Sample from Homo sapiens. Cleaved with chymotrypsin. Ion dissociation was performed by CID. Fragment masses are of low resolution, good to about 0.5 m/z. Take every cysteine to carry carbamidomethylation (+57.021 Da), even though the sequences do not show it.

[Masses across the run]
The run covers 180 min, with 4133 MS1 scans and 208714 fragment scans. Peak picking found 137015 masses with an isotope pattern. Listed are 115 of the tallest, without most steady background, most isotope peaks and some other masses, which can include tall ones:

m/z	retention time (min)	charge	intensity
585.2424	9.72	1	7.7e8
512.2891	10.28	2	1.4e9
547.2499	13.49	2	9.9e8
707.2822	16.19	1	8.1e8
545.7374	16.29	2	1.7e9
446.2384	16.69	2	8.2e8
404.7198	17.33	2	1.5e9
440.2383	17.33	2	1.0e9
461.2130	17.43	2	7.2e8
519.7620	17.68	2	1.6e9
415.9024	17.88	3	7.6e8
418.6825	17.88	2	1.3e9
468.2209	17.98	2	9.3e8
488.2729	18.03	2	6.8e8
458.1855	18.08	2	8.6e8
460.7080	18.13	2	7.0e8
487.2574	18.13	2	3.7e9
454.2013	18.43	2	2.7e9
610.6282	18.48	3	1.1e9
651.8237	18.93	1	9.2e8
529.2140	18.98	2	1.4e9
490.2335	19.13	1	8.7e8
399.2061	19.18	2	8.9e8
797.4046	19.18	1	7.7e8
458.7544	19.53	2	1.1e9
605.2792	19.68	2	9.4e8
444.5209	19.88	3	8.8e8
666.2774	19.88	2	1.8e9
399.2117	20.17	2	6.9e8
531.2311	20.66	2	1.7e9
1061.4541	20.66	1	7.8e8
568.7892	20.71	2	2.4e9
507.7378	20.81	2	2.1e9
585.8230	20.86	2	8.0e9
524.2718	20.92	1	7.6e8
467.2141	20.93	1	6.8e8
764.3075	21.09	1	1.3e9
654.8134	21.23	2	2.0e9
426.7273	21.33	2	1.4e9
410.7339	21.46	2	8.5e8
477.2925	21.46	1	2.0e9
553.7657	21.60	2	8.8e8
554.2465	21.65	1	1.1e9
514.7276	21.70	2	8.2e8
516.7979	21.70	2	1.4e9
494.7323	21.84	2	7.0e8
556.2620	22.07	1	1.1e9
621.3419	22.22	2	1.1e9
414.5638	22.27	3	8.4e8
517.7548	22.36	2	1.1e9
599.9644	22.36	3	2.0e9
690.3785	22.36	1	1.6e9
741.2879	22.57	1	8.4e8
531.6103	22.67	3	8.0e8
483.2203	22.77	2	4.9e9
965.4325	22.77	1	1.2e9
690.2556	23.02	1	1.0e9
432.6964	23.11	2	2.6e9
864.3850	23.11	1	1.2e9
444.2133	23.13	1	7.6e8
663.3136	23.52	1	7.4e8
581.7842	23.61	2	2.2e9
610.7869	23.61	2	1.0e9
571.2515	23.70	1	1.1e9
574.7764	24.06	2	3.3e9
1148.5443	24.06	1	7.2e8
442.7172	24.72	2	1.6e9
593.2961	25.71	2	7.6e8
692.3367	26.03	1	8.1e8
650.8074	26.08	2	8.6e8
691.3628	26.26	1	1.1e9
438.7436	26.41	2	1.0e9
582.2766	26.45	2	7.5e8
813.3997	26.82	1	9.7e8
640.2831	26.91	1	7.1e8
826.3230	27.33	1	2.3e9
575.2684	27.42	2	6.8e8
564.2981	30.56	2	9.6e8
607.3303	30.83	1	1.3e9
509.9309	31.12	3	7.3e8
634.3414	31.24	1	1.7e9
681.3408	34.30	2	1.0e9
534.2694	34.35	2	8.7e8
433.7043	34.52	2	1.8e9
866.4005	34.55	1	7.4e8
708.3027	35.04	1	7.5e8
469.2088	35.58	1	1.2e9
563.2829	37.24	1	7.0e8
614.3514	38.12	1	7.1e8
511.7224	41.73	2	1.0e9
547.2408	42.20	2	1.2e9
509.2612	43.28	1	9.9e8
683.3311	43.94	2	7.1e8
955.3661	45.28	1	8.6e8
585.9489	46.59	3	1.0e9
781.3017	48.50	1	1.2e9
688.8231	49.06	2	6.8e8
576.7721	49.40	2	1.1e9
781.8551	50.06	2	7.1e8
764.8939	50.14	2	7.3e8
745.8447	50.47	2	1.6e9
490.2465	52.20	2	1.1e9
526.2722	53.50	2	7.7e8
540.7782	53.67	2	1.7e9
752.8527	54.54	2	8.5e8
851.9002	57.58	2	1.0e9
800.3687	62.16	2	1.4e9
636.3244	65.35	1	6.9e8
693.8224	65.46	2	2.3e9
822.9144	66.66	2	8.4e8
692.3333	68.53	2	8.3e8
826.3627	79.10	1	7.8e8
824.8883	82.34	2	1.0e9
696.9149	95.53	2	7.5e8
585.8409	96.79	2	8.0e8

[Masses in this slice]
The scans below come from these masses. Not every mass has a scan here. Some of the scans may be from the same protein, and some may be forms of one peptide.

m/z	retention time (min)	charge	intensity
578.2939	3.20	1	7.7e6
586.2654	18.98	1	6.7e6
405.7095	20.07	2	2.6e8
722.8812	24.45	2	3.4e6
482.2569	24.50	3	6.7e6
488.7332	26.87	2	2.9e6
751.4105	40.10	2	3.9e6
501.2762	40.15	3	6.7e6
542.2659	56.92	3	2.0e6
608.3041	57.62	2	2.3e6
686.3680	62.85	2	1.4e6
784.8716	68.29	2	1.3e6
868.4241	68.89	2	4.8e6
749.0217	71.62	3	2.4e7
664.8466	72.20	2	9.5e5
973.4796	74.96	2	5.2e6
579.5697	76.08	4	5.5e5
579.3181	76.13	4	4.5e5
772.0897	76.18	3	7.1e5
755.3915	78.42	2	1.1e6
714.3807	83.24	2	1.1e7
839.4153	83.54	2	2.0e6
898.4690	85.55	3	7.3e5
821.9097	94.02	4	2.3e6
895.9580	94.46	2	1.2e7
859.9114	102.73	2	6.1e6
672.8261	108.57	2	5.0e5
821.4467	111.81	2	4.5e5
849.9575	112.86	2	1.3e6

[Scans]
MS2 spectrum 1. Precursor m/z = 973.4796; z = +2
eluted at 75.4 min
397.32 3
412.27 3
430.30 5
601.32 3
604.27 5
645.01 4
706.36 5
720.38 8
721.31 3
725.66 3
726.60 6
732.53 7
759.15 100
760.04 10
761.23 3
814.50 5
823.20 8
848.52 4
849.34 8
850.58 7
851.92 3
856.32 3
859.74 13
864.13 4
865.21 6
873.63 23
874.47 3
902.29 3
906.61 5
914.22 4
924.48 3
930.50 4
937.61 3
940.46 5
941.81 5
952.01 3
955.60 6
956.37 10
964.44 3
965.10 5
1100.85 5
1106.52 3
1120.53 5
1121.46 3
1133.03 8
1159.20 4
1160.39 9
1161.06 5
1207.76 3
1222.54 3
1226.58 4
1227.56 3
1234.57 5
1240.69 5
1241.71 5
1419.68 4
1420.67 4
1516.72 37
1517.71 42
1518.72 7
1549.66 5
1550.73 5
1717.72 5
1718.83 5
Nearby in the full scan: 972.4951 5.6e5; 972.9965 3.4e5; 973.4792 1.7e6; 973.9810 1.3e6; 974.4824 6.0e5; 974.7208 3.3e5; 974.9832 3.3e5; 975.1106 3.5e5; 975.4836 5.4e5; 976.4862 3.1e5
Peak assignments:
397.32: y4
1106.52: y10
1516.72: y14
759.15: y14++
873.63: y16++ +TQ
430.30: b4
1549.66: b14
1717.72: b16 +PA
859.74: b16++
412.27: b4-H2O
924.48: b9-NH3
964.44: prec-H2O++
1517.71: y14 iso1
1550.73: b14 iso1
1718.83: b16 iso1
Sequence: TVTQPPTDTDENHLPAPL (confidence 99%)
Source protein: FRAS1-related extracellular matrix protein 2 (FREM2, Q5SZK8)

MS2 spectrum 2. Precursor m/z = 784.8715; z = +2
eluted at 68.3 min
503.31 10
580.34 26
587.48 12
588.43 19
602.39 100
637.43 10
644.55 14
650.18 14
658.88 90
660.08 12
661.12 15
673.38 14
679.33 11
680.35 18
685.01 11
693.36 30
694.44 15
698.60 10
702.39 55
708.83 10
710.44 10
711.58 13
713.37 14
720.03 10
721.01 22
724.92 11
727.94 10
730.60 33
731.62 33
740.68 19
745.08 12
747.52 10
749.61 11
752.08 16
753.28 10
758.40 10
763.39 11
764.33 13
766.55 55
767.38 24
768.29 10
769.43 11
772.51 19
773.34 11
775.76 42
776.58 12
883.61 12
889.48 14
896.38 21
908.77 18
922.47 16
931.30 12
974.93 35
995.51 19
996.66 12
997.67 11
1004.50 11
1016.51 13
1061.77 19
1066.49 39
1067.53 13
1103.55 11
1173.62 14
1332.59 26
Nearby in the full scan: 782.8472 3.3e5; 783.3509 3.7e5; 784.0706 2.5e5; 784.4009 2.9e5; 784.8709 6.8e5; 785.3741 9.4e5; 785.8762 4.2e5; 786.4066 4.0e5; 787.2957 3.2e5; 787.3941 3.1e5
Peak assignments:
503.31: y4
673.38: y6 +VA
889.48: y8 +TD
1004.50: y9 +D
1103.55: y10 +V
1332.59: y12 +ND
680.35: b6
896.38: b8 +TD
995.51: b9 +V
1066.49: b10 +A
602.39: b11++ +H
658.88: b12++ +I
702.39: b13++ +S
763.39: b7-H2O
764.33: b7-NH3
775.76: prec-H2O++
996.66: b9 iso1
1067.53: b10 iso1
Sequence: HVNDVDTDVAHISF (confidence 99%)
Source protein: FRAS1-related extracellular matrix protein 2 (FREM2, Q5SZK8)

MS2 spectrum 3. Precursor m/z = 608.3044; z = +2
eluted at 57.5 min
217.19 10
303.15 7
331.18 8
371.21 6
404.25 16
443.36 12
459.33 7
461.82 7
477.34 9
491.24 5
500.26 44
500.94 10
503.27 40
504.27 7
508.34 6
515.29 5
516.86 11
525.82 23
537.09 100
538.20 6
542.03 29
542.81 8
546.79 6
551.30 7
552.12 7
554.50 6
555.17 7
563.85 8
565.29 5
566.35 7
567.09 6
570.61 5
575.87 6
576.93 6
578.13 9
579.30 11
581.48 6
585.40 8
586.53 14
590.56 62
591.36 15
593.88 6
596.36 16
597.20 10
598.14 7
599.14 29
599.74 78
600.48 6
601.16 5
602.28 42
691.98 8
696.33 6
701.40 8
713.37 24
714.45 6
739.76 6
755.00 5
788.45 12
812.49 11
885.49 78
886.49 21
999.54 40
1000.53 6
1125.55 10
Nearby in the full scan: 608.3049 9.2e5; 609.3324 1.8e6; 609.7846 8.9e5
Peak assignments:
404.25: y3 +THF
503.27: y4 +V
602.28: y5 +V
701.40: y6 +V
788.45: y7 +S
885.49: y8 +P
443.36: y8++
999.54: y9 +N
500.26: y9++
217.19: b2 +TD
331.18: b3 +N
515.29: b5 +PS
713.37: b7 +VV
812.49: b8 +V
525.82: b10++ +TH
596.36: b6-H2O
696.33: b7-NH3
599.74: prec-H2O++
504.27: y4 iso1
714.45: b7 iso1
886.49: y8 iso1
1000.53: y9 iso1
Sequence: TDNPSVVVTHF (confidence 99%)
Source protein: FRAS1-related extracellular matrix protein 2 (FREM2, Q5SZK8)

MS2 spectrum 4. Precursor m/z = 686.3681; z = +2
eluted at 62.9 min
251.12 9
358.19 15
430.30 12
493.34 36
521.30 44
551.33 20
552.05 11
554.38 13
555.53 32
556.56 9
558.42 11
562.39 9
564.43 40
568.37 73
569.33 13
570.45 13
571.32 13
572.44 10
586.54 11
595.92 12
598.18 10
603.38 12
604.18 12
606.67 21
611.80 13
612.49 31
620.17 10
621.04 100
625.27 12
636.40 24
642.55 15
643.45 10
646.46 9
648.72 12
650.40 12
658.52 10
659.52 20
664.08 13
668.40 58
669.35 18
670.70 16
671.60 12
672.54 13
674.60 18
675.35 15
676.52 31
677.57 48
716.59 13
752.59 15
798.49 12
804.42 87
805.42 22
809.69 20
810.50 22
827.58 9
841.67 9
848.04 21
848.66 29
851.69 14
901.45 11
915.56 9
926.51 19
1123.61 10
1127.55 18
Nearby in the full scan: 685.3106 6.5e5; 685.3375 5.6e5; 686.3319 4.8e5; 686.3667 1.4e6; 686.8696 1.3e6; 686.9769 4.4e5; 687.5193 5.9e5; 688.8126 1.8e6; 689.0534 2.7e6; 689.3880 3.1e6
Peak assignments:
568.37: y5
810.50: y7 +NQ
251.12: b2 +LH
562.39: b5 +PVD
676.52: b6 +N
804.42: b7 +Q
901.45: b8 +P
1127.55: b10 +PE
564.43: b10++
621.04: b11++ or y11-H2O++
677.57: prec-H2O++
569.33: y5 iso1
805.42: b7 iso1
Sequence: LHPVDNQPPEIL (confidence 99%)
Source protein: FRAS1-related extracellular matrix protein 2 (FREM2, Q5SZK8)

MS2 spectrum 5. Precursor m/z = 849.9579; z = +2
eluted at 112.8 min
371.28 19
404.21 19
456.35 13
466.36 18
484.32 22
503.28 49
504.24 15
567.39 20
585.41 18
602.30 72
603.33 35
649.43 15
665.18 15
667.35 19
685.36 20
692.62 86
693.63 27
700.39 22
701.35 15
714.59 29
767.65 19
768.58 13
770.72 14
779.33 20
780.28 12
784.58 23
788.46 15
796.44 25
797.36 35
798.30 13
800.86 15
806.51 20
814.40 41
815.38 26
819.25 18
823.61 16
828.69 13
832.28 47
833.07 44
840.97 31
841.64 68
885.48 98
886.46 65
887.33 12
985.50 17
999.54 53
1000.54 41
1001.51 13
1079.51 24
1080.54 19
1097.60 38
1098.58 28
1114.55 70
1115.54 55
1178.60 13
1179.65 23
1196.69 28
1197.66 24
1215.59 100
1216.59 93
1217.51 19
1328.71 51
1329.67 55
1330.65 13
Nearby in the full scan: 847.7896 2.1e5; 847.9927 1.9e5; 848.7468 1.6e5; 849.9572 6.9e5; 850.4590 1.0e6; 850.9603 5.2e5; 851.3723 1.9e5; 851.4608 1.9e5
Compared with scan 3, the neutral mass is about 483.31 Da heavier. Recurring here: that scan's y3, y4, y5, y7, y8 and y9. Shifted by that mass: that scan's b2 to 700.39 (b7 here), b3 to 814.40 (b8 here), b7 to 1196.69 (b12 here).
Peak assignments:
404.21: y3 +THF
503.28: y4 +V
602.30: y5 +V
788.46: y7 +SV
885.48: y8 +P
999.54: y9 +N
1114.55: y10 +D
1215.59: y11 +T
1328.71: y12 +L
714.59: y13++ +V
371.28: b4
484.32: b5 +L
585.41: b6 +T
700.39: b7 +D
814.40: b8 +N
1097.60: b11 +PSV
1196.69: b12 +V
466.36: b5-H2O
567.39: b6-H2O
796.44: b8-H2O
1079.51: b11-H2O
1178.60: b12-H2O
1179.65: b12-NH3
456.35: a5
840.97: prec-H2O++
504.24: y4 iso1
603.33: y5 iso1
815.38: b8 iso1
886.46: y8 iso1
1000.54: y9 iso1
1098.58: b11 iso1
1115.54: y10 iso1
1197.66: b12 iso1
1216.59: y11 iso1
Sequence: GTLVLTDNPSVVVTHF (confidence 99%)
Source protein: FRAS1-related extracellular matrix protein 2 (FREM2, Q5SZK8)

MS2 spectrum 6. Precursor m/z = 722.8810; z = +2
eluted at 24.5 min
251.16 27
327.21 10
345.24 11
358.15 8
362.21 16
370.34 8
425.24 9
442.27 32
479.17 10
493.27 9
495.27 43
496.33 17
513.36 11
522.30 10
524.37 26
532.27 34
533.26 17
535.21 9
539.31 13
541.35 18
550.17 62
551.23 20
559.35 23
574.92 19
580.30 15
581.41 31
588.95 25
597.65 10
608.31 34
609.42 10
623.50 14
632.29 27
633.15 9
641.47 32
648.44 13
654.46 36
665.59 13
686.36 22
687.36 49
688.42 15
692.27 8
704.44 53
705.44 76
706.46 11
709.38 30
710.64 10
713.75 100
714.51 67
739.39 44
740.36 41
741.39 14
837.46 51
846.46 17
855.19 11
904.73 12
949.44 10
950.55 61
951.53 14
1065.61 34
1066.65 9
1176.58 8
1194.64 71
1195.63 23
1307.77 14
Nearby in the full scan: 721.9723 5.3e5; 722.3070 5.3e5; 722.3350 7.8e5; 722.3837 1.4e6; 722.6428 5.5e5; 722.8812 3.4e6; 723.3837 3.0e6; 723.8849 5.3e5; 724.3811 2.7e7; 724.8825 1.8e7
Peak assignments:
524.37: y4
581.41: y5 +G
709.38: y6 +Q
837.46: y7 +K
950.55: y8 +I
1065.61: y9 +D
1194.64: y10 +E
1307.77: y11 +L
654.46: y11++
251.16: b2 +HL
495.27: b4 +ED
608.31: b5 +I
539.31: b9++
362.21: b3-H2O
846.46: b7-H2O
580.30: a5
588.95: b10++ or y10-H2O++
1176.58: b10 or y10-H2O
713.75: prec-H2O++
496.33: b4 iso1
609.42: b5 iso1
951.53: y8 iso1
1066.65: y9 iso1
1195.63: y10 iso1
Sequence: HLEDIKQGRVSY (confidence 99%)
Source protein: FRAS1-related extracellular matrix protein 2 (FREM2, Q5SZK8)

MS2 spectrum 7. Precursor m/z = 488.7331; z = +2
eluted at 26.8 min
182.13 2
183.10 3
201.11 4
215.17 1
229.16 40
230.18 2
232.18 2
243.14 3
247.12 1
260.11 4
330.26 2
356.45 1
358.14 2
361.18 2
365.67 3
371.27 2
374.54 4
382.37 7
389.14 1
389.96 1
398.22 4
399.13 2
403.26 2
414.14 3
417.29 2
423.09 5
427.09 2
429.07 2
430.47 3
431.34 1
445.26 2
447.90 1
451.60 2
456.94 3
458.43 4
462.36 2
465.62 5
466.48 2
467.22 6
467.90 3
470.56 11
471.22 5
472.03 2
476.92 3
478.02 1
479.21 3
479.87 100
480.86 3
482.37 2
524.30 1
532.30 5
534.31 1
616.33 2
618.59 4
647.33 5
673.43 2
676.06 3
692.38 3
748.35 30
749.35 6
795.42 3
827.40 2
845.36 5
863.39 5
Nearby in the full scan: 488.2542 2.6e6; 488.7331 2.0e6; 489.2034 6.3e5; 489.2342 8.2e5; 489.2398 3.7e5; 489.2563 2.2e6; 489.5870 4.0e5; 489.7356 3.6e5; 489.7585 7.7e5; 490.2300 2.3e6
Peak assignments:
532.30: y4
647.33: y5 +D
748.35: y6 +T
863.39: y7 +D
229.16: b2 +LD
445.26: b4 +TD
243.14: y2-H2O
201.11: a2
479.87: prec-H2O++
749.35: y6 iso1
Sequence: LDTDDREL (confidence 99%)
Source protein: FRAS1-related extracellular matrix protein 2 (FREM2, Q5SZK8)

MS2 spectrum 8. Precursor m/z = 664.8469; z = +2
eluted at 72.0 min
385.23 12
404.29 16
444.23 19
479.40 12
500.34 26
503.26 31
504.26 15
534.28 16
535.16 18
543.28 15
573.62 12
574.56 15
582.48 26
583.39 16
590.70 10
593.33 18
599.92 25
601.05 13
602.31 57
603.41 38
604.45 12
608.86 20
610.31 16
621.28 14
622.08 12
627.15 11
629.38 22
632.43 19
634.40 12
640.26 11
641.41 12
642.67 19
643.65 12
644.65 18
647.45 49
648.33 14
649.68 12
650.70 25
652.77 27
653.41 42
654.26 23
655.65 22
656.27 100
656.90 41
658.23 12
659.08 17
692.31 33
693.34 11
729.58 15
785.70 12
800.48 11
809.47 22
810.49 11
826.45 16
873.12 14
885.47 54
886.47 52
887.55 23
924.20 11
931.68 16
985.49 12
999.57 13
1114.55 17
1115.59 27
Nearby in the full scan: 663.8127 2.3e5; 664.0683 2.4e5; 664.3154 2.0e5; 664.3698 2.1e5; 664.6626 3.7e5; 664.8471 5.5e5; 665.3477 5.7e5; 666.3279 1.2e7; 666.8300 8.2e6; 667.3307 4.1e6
Compared with scan 3, the neutral mass is about 113.09 Da heavier. The peaks in common include scan 3's y3, y4, y5, y8, y9 and y9++. Shifted by that mass: scan 3's b3 to 444.23 (b4 here), b7 to 826.45 (b8 here).
Peak assignments:
404.29: y3 +THF
503.26: y4 +V
602.31: y5 +V
885.47: y8 +PSV
999.57: y9 +N
500.34: y9++
1114.55: y10 +D
444.23: b4
826.45: b8
610.31: b6-H2O
809.47: b8-NH3
656.27: prec-H2O++
810.49: b8-NH3 iso1
Sequence: LTDNPSVVVTHF (confidence 99%)
Source protein: FRAS1-related extracellular matrix protein 2 (FREM2, Q5SZK8)

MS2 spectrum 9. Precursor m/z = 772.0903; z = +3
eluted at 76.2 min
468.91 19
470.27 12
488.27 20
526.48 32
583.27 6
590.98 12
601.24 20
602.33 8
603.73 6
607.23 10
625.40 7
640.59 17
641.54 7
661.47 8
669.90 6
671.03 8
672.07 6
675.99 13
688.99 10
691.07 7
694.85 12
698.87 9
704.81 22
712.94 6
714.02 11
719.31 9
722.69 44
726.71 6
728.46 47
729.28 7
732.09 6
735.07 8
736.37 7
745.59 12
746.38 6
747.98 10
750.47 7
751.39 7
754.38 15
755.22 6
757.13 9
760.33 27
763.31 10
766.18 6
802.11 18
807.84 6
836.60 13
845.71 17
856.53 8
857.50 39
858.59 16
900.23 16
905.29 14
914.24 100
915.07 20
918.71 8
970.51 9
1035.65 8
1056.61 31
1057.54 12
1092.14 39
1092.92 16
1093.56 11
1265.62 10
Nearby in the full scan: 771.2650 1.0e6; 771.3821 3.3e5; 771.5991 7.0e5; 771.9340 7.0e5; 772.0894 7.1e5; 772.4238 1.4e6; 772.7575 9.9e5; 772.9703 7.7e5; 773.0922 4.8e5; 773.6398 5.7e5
Peak assignments:
488.27: y5
1035.65: y10
468.91: b8++
526.48: b9++ +D
590.98: b10++ +E
640.59: b11++ +V
688.99: b12++ +P
745.59: b13++ +I
802.11: b14++ +L
914.24: b16++ +SH
675.99: b18+++ +PT
1092.14: b20++ +GT
728.46: b20+++
736.37: b13-H2O++
470.27: y5-H2O or y9++
607.23: y6-H2O or b5-H2O
722.69: b6 or b20-H2O+++
836.60: b15-H2O++ or y16-H2O++
845.71: b15++ or y16++
766.18: prec-H2O+++
Sequence: RVNVRPVDDEVPILSHPTGTL (confidence 99%)
Source protein: FRAS1-related extracellular matrix protein 2 (FREM2, Q5SZK8)

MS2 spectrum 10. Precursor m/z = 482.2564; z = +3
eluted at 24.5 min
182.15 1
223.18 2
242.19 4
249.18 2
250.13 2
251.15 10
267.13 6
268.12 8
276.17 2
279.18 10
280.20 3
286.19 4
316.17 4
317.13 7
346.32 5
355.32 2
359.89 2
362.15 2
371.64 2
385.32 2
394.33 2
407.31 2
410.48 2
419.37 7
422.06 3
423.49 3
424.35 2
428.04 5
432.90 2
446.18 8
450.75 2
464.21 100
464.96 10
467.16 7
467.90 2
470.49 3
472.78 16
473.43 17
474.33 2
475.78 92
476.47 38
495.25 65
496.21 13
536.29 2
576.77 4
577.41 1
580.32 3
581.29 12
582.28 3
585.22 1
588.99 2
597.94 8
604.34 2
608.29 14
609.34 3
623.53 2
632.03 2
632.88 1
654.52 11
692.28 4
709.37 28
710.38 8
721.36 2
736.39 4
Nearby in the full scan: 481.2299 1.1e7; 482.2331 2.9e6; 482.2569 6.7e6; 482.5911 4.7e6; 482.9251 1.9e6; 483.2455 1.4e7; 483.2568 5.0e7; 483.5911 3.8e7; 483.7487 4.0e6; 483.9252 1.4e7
The same neutral mass as scan 6, in a different charge state and at about the same time. Recurring here: that scan's b2, b4, b5, y5, y6 and y11++.
Peak assignments:
581.29: y5
709.37: y6 +Q
355.32: y6++
419.37: y7++ +K
475.78: y8++ +I
597.94: y10++ +ED
654.52: y11++ +L
251.15: b2 +HL
495.25: b4 +ED
608.29: b5 +I
736.39: b6 +K
432.90: b7++ +Q
223.18: a2
496.21: b4 iso1
582.28: y5 iso1
609.34: b5 iso1
710.38: y6 iso1
Sequence: HLEDIKQGRVSY (confidence 99%)
Source protein: FRAS1-related extracellular matrix protein 2 (FREM2, Q5SZK8)

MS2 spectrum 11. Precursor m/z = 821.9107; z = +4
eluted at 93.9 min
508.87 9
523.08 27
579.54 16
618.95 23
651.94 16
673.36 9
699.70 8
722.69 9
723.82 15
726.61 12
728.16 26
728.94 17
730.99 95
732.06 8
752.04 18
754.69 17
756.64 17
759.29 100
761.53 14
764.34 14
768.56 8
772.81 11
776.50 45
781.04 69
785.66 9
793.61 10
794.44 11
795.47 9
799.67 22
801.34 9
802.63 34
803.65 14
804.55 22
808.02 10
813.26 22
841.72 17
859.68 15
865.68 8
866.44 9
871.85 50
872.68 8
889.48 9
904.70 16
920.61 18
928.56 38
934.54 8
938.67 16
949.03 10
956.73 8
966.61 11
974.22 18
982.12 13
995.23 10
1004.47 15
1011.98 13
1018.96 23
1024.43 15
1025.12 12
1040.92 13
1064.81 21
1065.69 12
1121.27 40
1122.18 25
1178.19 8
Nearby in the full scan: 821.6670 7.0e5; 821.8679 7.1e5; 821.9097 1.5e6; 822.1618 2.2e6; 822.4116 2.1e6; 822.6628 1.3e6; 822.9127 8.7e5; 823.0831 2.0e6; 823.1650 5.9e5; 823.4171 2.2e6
Relative to scan 2, the neutral mass is about 1715.89 Da heavier. The peaks in common include scan 2's y6, y8 and y9.
Peak assignments:
673.36: y6
889.48: y8 +TD
1004.47: y9 +D
841.72: y15++
956.73: y17++ +TE
1064.81: y19++ +SE
1121.27: y20++ +L
794.44: b7
523.08: b9++ +HI
579.54: b10++ +L
802.63: b14++
871.85: b23+++
928.56: b25+++ +VA
Sequence: TIQEKGHHILSETELHVNDVDTDVAHISF (confidence 99%)
Source protein: FRAS1-related extracellular matrix protein 2 (FREM2, Q5SZK8)

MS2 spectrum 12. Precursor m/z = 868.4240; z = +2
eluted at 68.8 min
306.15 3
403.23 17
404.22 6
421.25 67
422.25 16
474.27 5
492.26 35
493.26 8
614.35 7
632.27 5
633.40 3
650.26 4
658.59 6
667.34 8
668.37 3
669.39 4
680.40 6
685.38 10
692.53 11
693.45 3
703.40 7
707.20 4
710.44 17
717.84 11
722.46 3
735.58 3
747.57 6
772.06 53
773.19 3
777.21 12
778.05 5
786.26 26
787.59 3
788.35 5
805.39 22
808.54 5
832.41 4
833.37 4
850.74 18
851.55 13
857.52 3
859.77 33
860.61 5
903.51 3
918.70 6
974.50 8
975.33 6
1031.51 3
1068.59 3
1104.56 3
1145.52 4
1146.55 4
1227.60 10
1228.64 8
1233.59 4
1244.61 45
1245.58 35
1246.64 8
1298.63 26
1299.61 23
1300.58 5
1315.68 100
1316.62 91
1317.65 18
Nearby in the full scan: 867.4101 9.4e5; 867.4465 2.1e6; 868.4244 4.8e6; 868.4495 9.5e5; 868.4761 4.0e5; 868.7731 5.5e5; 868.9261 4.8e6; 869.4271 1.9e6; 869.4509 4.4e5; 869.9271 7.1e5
Peak assignments:
421.25: y4
492.26: y5 +A
833.37: y9
1104.56: y11 +DR
1233.59: y12 +E
632.27: b5
903.51: b7 +DR
974.50: b8 +A
1031.51: b9 +G
1145.52: b10 +N
1244.61: b11 +V
1315.68: b12 +A
306.15: y3-H2O
403.23: y4-H2O
474.27: y5-H2O
614.35: b5-H2O
1227.60: b11-NH3
1298.63: b12-NH3
859.77: prec-H2O++
422.25: y4 iso1
493.26: y5 iso1
975.33: b8 iso1
1228.64: b11-NH3 iso1
1245.58: b11 iso1
1299.61: b12-NH3 iso1
1316.62: b12 iso1
Sequence: QFQVEDRAGNVAPGTF (confidence 99%)
Source protein: FRAS1-related extracellular matrix protein 2 (FREM2, Q5SZK8)

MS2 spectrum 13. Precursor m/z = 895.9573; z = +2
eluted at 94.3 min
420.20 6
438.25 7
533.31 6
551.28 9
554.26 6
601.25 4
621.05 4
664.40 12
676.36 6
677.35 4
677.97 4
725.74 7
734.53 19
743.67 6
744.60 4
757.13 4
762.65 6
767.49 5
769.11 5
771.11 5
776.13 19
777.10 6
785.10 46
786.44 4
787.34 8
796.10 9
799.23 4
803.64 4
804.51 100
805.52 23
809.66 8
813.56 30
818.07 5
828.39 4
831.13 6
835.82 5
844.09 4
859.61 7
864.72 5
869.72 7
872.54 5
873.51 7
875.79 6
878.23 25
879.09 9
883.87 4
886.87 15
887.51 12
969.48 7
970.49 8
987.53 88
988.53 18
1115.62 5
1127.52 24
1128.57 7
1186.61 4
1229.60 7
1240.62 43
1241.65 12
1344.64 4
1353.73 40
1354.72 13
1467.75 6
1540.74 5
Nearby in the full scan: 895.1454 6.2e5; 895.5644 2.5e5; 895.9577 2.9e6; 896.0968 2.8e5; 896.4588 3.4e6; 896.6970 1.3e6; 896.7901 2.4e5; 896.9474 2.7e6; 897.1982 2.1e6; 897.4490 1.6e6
Compared with scan 4, the neutral mass is about 419.18 Da heavier. Recurring here: that scan's b6, b7 and b10. Shifted by that mass: that scan's y5 to 987.53 (y9 here), y7 to 1229.60 (y11 here).
Peak assignments:
438.25: y4
551.28: y5 +L
664.40: y6 +I
987.53: y9 +PPE
1115.62: y10 +Q
1229.60: y11 +N
1344.64: y12 +D
1540.74: y14 +PV
676.36: b6
804.51: b7 +Q
1127.52: b10 +PPE
1240.62: b11 +I
1353.73: b12 +L
1467.75: b13 +N
734.53: b13++
785.10: b14++ +T
813.56: b15++ +G
420.20: y4-H2O
533.31: y5-H2O
872.54: y8-H2O
969.48: y9-H2O
786.44: b7-H2O
787.34: b7-NH3
776.13: b14-H2O++
886.87: prec-H2O++
805.52: b7 iso1
988.53: y9 iso1
1128.57: b10 iso1
1241.65: b11 iso1
1354.72: b12 iso1
Sequence: LHPVDNQPPEILNTGF (confidence 99%)
Source protein: FRAS1-related extracellular matrix protein 2 (FREM2, Q5SZK8)

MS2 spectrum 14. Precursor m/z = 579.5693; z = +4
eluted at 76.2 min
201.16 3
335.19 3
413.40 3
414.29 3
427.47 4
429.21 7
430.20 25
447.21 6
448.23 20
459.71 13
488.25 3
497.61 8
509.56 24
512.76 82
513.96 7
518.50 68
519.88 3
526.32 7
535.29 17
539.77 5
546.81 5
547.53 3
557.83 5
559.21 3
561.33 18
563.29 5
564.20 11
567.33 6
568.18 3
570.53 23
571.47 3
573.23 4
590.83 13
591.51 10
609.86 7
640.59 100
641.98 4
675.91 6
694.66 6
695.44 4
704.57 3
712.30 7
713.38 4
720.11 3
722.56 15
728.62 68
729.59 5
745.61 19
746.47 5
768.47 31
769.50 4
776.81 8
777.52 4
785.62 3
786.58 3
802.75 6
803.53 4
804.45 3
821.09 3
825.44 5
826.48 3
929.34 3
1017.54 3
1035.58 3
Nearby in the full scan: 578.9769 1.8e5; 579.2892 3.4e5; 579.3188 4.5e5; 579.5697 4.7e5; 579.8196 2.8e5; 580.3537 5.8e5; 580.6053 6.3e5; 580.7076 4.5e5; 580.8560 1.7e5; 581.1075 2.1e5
Peak assignments:
488.25: y5
712.30: y7 +SH
825.44: y8 +L
1035.58: y10 +PI
518.50: y10++
722.56: b6
590.83: b10++
640.59: b11++ +V
745.61: b13++ +PI
535.29: b14+++ +L
564.20: b15+++ +S
728.62: b20+++
509.56: y10-H2O++
459.71: b12+++ or b8-H2O++
713.38: y7 iso1
826.48: y8 iso1
Sequence: RVNVRPVDDEVPILSHPTGTL isolated at M+1 (confidence 99%)
Source protein: FRAS1-related extracellular matrix protein 2 (FREM2, Q5SZK8)

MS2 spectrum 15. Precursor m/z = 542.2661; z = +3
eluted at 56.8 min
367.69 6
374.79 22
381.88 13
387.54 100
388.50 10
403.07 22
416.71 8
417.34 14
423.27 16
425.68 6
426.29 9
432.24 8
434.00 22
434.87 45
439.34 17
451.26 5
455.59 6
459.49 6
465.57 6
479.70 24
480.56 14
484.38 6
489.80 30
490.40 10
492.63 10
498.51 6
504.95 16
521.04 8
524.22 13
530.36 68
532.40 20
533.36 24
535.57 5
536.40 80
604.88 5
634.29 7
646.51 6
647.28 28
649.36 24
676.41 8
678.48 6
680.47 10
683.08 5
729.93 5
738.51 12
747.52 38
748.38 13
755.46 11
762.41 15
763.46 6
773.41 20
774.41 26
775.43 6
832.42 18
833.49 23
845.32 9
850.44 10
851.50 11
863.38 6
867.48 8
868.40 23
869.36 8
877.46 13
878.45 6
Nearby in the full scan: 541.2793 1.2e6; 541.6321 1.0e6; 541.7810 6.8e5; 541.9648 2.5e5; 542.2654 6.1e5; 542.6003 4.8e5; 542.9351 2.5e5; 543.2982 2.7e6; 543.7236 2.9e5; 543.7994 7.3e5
Compared with scan 7, this peptide measures about 648.32 Da heavier. The peaks in common include scan 7's y4, y5 and y7. Moved by the same mass: that scan's b2 to 877.46 (b7 here).
Peak assignments:
417.34: y3 +REL
532.40: y4 +D
647.28: y5 +D
374.79: y6++ +T
863.38: y7 +D
432.24: y7++
678.48: y11++
649.36: b5
762.41: b6 +L
381.88: b6++
877.46: b7 +D
439.34: b7++
489.80: b8++ +T
604.88: b10++ +DD
683.08: b11++ +R
747.52: b12++ +E
738.51: b12-H2O++
536.40: prec-H2O+++
763.46: b6 iso1
878.45: b7 iso1
Sequence: LRYTDLDTDDREL (confidence 99%)
Source protein: FRAS1-related extracellular matrix protein 2 (FREM2, Q5SZK8)

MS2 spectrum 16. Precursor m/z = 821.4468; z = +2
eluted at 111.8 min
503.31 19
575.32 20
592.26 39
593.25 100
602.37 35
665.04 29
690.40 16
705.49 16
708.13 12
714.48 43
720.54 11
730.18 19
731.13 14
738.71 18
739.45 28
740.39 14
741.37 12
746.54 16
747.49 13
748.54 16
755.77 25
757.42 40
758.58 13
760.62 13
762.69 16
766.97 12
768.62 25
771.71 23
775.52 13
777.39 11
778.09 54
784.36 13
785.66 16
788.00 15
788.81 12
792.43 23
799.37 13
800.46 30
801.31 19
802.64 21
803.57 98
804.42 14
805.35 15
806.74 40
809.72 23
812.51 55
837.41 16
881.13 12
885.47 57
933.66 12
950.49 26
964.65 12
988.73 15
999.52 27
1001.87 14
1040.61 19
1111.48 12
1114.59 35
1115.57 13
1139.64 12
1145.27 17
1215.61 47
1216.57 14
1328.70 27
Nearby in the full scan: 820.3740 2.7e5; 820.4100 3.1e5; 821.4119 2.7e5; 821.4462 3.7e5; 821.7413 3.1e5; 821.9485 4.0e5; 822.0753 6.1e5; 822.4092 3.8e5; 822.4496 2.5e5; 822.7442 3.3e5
Relative to scan 5, the neutral mass is about 57.02 Da lighter. Shared peaks include that scan's y4, y5, y8, y9, y10, y11, y12 and y13++. Moved by the same mass: that scan's b8 to 757.42 (b7 here), b11 to 1040.61 (b10 here), b12 to 1139.64 (b11 here).
Peak assignments:
503.31: y4
602.37: y5 +V
885.47: y8 +PSV
999.52: y9 +N
1114.59: y10 +D
1215.61: y11 +T
1328.70: y12 +L
665.04: y12++
714.48: y13++ +V
757.42: b7
1040.61: b10 +PSV
1139.64: b11 +V
739.45: b7-H2O
837.41: b8-NH3
812.51: prec-H2O++
758.58: b7 iso1
1115.57: y10 iso1
1216.57: y11 iso1
Sequence: TLVLTDNPSVVVTHF (confidence 99%)
Source protein: FRAS1-related extracellular matrix protein 2 (FREM2, Q5SZK8)

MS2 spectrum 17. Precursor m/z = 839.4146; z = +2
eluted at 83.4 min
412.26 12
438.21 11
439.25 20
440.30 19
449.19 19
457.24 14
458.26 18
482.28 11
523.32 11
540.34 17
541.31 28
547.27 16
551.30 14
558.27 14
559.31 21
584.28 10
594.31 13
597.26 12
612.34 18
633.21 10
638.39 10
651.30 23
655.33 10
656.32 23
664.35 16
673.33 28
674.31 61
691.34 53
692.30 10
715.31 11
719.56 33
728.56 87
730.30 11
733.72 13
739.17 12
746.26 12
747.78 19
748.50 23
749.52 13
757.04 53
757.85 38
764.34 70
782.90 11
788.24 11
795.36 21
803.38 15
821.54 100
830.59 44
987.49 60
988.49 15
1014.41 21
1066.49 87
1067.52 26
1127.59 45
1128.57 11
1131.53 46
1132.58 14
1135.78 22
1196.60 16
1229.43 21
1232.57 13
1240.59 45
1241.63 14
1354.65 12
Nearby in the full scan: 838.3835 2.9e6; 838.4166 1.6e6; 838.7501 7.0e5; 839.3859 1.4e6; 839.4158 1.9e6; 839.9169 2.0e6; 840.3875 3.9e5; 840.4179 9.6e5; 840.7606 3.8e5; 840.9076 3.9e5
Relative to scan 13, the neutral mass is about 113.09 Da lighter. The peaks in common include scan 13's y4, y5, y6 and y9. Moved by the same mass: scan 13's b7 to 691.34 (b6 here), b10 to 1014.41 (b9 here), b11 to 1127.59 (b10 here), b12 to 1240.59 (b11 here), b13 to 1354.65 (b12 here).
Peak assignments:
438.21: y4
551.30: y5 +L
664.35: y6 +I
987.49: y9 +PPE
449.19: b4
691.34: b6 +NQ
788.24: b7 +P
1014.41: b9 +PE
1127.59: b10 +I
1240.59: b11 +L
1354.65: b12 +N
728.56: b13++ +T
757.04: b14++ +G
673.33: b6-H2O
674.31: b6-NH3
830.59: prec-H2O++
692.30: b6 iso1
988.49: y9 iso1
1128.57: b10 iso1
1241.63: b11 iso1
Sequence: HPVDNQPPEILNTGF (confidence 99%)
Source protein: FRAS1-related extracellular matrix protein 2 (FREM2, Q5SZK8)

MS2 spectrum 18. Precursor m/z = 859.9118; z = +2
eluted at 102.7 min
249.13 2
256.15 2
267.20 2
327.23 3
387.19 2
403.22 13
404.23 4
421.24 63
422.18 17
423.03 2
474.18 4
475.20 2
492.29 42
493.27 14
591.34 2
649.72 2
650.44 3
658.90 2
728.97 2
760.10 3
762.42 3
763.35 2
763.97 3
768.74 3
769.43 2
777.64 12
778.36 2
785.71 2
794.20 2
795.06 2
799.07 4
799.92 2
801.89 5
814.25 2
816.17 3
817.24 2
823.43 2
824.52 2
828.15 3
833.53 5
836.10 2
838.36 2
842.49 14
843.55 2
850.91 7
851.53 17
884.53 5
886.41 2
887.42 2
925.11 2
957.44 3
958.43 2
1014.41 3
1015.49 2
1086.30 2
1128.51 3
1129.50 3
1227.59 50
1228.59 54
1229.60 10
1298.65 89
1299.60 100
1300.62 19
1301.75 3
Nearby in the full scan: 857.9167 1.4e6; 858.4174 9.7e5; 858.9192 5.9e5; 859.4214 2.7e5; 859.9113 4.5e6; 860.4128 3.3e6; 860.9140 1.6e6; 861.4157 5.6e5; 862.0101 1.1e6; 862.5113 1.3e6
Relative to scan 12, this peptide measures about 17.02 Da lighter. The peaks in common include that scan's y4, y5 and y9. Moved by the same mass: that scan's b7 to 886.41, b8 to 957.44, b9 to 1014.41, b10 to 1128.51, b11 to 1227.59.
Peak assignments:
267.20: y2 +TF
421.24: y4 +PG
492.29: y5 +A
591.34: y6 +V
762.42: y8 +GN
833.53: y9 +A
387.19: b3 +(-17.03)-QFQ
886.41: b7
957.44: b8 +A
1014.41: b9 +G
1128.51: b10 +N
1227.59: b11 +V
1298.65: b12 +A
777.64: b15++ +PGT
403.22: y4-H2O
474.18: y5-H2O
850.91: prec-H2O++
422.18: y4 iso1
493.27: y5 iso1
958.43: b8 iso1
1015.49: b9 iso1
Sequence: (-17.03)-QFQVEDRAGNVAPGTF (confidence 99%)
Source protein: FRAS1-related extracellular matrix protein 2 (FREM2, Q5SZK8)

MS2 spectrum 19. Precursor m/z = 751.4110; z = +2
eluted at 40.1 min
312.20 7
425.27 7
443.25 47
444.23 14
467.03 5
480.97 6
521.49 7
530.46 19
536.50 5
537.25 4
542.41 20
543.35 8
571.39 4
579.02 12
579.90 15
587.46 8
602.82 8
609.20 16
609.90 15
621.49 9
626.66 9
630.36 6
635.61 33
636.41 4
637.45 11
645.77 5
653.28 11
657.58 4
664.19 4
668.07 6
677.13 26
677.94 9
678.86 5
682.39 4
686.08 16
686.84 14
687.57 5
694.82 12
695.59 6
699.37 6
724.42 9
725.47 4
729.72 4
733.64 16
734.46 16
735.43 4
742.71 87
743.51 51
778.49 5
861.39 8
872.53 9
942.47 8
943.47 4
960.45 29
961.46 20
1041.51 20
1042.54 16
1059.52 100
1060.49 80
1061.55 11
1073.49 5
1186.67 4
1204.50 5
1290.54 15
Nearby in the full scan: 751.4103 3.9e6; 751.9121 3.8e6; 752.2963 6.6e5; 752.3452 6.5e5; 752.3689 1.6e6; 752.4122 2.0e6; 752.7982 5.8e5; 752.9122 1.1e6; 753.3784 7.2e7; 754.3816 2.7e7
Peak assignments:
443.25: y4
542.41: y5 +V
778.49: y7 +HV
536.50: y9++ +RH
1186.67: y10 +D
637.45: y11++ +S
587.46: b5
724.42: b6 +H
861.39: b7 +H
960.45: b8 +V
1059.52: b9 +V
530.46: b9++
579.02: b10++ +P
635.61: b11++ +I
686.08: b12++ +T
425.27: y4-H2O
942.47: b8-H2O
1041.51: b9-H2O
742.71: prec-H2O++
444.23: y4 iso1
543.35: y5 iso1
725.47: b6 iso1
961.46: b8 iso1
1060.49: b9 iso1
Sequence: EVSDRHHVVPITL (confidence 99%)
Source protein: FRAS1-related extracellular matrix protein 2 (FREM2, Q5SZK8)

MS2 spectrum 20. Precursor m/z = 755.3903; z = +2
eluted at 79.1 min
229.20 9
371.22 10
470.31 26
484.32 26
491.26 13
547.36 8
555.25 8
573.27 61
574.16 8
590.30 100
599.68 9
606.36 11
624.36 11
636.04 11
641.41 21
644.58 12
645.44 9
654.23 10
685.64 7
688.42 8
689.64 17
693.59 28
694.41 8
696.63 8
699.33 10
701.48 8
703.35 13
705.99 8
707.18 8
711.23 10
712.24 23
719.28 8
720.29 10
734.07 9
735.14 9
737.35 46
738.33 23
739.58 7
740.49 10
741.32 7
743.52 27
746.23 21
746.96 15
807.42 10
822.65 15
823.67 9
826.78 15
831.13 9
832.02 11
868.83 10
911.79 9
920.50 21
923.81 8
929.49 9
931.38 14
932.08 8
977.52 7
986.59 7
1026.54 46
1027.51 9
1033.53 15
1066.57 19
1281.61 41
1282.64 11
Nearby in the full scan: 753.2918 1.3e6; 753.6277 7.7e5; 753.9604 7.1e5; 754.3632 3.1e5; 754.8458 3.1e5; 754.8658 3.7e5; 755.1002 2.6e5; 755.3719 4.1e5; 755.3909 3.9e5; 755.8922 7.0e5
Peak assignments:
229.20: y2 +PL
590.30: y6
703.35: y7 +L
929.49: y9 +PE
1026.54: y10 +P
705.99: y13++ +DRL
371.22: b3 +VDR
484.32: b4 +L
807.42: b7 +PPE
920.50: b8 +L
977.52: b9 +G
1281.61: b12 +SGC
573.27: y6-NH3
574.16: y6-NH3 iso1
1027.51: y10 iso1
1282.64: b12 iso1
Sequence: VDRLPPELGSGCPL (confidence 99%)
Source protein: FRAS1-related extracellular matrix protein 2 (FREM2, Q5SZK8)

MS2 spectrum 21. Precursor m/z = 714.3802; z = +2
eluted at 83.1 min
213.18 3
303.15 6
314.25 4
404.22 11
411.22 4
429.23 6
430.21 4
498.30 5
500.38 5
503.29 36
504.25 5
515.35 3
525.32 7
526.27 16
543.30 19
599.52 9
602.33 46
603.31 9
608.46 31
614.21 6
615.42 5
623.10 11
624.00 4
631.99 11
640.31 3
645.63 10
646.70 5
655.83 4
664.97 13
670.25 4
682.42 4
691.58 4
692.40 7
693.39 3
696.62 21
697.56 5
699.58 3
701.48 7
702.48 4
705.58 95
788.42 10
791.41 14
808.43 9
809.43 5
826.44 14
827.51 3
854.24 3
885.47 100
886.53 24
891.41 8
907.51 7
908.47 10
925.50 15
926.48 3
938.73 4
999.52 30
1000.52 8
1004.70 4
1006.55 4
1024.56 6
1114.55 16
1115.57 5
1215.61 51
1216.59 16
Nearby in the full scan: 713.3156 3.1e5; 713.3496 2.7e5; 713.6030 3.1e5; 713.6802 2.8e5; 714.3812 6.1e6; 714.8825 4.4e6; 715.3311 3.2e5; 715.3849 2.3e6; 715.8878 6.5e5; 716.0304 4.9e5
Relative to scan 8, the neutral mass is about 99.07 Da heavier. Recurring here: scan 8's y3, y4, y5, y8, y9, y9++ and y10. Moved by the same mass: scan 8's b4 to 543.30 (b5 here), b8 to 925.50 (b9 here).
Peak assignments:
303.15: y2 +HF
404.22: y3 +T
503.29: y4 +V
602.33: y5 +V
701.48: y6 +V
788.42: y7 +S
885.47: y8 +P
999.52: y9 +N
500.38: y9++
1114.55: y10 +D
1215.61: y11 +T
608.46: y11++
664.97: y12++ +L
213.18: b2 +VL
314.25: b3 +T
429.23: b4 +D
543.30: b5 +N
640.31: b6 +P
826.44: b8 +SV
925.50: b9 +V
1024.56: b10 +V
631.99: b12++ +TH
599.52: y11-H2O++
411.22: b4-H2O
525.32: b5-H2O
526.27: b5-NH3
808.43: b8-H2O
907.51: b9-H2O
908.47: b9-NH3
1006.55: b10-H2O
515.35: a5
705.58: prec-H2O++
504.25: y4 iso1
603.31: y5 iso1
702.48: y6 iso1
827.51: b8 iso1
886.53: y8 iso1
926.48: b9 iso1
1000.52: y9 iso1
1115.57: y10 iso1
1216.59: y11 iso1
Sequence: VLTDNPSVVVTHF (confidence 99%)
Source protein: FRAS1-related extracellular matrix protein 2 (FREM2, Q5SZK8)

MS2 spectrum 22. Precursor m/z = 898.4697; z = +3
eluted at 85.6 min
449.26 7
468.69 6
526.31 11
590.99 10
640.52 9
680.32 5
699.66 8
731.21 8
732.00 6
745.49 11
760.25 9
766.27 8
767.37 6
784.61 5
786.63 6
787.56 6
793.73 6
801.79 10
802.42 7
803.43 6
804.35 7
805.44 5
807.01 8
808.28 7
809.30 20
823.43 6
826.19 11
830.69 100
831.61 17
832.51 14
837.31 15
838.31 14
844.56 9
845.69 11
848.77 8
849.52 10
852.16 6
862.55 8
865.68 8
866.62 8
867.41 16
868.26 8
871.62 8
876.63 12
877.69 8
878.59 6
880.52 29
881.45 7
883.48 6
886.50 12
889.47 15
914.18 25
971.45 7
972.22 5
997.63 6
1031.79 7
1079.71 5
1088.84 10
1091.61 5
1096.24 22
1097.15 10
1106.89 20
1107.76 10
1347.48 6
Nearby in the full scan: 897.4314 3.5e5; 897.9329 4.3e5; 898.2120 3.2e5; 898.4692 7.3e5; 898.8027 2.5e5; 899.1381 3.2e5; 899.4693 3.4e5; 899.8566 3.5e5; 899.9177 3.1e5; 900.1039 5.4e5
Compared with scan 9, this peptide measures about 379.14 Da heavier. Recurring here: scan 9's b9++, b10++, b11++, b13++, b14++ and b16++. Moved by the same mass: scan 9's y5 to 867.41 (y8 here).
Peak assignments:
867.41: y8
1091.61: y10 +SH
526.31: b9++
590.99: b10++ +E
640.52: b11++ +V
745.49: b13++ +PI
801.79: b14++ +L
845.69: b15++ +S
914.18: b16++ +H
809.30: b22+++
868.26: y8 iso1
Sequence: RVNVRPVDDEVPILSHPTGTLESY (confidence 90%)
Source protein: FRAS1-related extracellular matrix protein 2 (FREM2, Q5SZK8)

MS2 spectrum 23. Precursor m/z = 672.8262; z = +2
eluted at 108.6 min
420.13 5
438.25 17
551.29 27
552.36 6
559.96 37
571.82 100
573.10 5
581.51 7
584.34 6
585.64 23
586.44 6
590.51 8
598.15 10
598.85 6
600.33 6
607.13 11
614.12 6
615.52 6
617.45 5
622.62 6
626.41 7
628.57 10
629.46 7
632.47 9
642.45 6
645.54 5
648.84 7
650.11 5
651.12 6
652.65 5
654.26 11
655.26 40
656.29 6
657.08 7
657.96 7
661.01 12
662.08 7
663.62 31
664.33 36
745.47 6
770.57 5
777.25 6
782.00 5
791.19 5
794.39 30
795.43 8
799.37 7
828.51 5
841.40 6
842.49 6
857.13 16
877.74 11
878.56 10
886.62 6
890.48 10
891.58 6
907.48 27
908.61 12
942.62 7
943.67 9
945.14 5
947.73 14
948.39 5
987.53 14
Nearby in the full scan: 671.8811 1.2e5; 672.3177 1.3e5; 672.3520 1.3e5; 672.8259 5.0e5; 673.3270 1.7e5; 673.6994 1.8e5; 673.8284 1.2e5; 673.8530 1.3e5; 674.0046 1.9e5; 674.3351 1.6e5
Compared with scan 17, the neutral mass is about 333.18 Da lighter. Shared peaks include that scan's y4, y5 and y9. Moved by the same mass: that scan's b10 to 794.39 (b7 here), b11 to 907.48 (b8 here).
Peak assignments:
438.25: y4
551.29: y5 +L
890.48: y8 +PEI
987.53: y9 +P
794.39: b7
907.48: b8 +L
663.62: prec-H2O++
795.43: b7 iso1
891.58: y8 iso1
908.61: b8 iso1
Sequence: DNQPPEILNTGF (confidence 99%)
Source protein: FRAS1-related extracellular matrix protein 2 (FREM2, Q5SZK8)

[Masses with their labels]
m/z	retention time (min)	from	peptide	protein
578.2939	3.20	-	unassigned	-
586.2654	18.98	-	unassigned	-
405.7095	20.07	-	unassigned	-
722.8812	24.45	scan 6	HLEDIKQGRVSY	FREM2
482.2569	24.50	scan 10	HLEDIKQGRVSY	FREM2
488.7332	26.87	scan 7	LDTDDREL	FREM2
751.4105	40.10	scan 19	EVSDRHHVVPITL	FREM2
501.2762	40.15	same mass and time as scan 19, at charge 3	EVSDRHHVVPITL	FREM2
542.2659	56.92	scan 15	LRYTDLDTDDREL	FREM2
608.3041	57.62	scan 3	TDNPSVVVTHF	FREM2
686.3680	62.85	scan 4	LHPVDNQPPEIL	FREM2
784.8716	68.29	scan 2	HVNDVDTDVAHISF	FREM2
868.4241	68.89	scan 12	QFQVEDRAGNVAPGTF	FREM2
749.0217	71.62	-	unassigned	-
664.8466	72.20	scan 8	LTDNPSVVVTHF	FREM2
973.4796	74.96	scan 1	TVTQPPTDTDENHLPAPL	FREM2
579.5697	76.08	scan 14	RVNVRPVDDEVPILSHPTGTL isolated at M+1	FREM2
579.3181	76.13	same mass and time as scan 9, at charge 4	RVNVRPVDDEVPILSHPTGTL	FREM2
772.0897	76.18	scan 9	RVNVRPVDDEVPILSHPTGTL	FREM2
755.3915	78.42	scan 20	VDRLPPELGSGCPL	FREM2
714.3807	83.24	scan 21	VLTDNPSVVVTHF	FREM2
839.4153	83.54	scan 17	HPVDNQPPEILNTGF	FREM2
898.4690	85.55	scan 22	RVNVRPVDDEVPILSHPTGTLESY	FREM2
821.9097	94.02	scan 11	TIQEKGHHILSETELHVNDVDTDVAHISF	FREM2
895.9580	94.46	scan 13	LHPVDNQPPEILNTGF	FREM2
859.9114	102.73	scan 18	(-17.03)-QFQVEDRAGNVAPGTF	FREM2
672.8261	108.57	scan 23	DNQPPEILNTGF	FREM2
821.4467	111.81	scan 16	TLVLTDNPSVVVTHF	FREM2
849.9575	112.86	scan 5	GTLVLTDNPSVVVTHF	FREM2

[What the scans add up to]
- Scans 1, 2, 3, 4, 5, 6, 7, 8, 9, 10, 11, 12, 13, 14, 15, 16, 17, 18, 19, 20, 21, 22 and 23: 20 peptides of FRAS1-related extracellular matrix protein 2 (FREM2, Q5SZK8). These scans cover residues 696-709, 726-738, 741-774, 803-818, 822-866, 891-902 and 917-953 of its 3169 residues.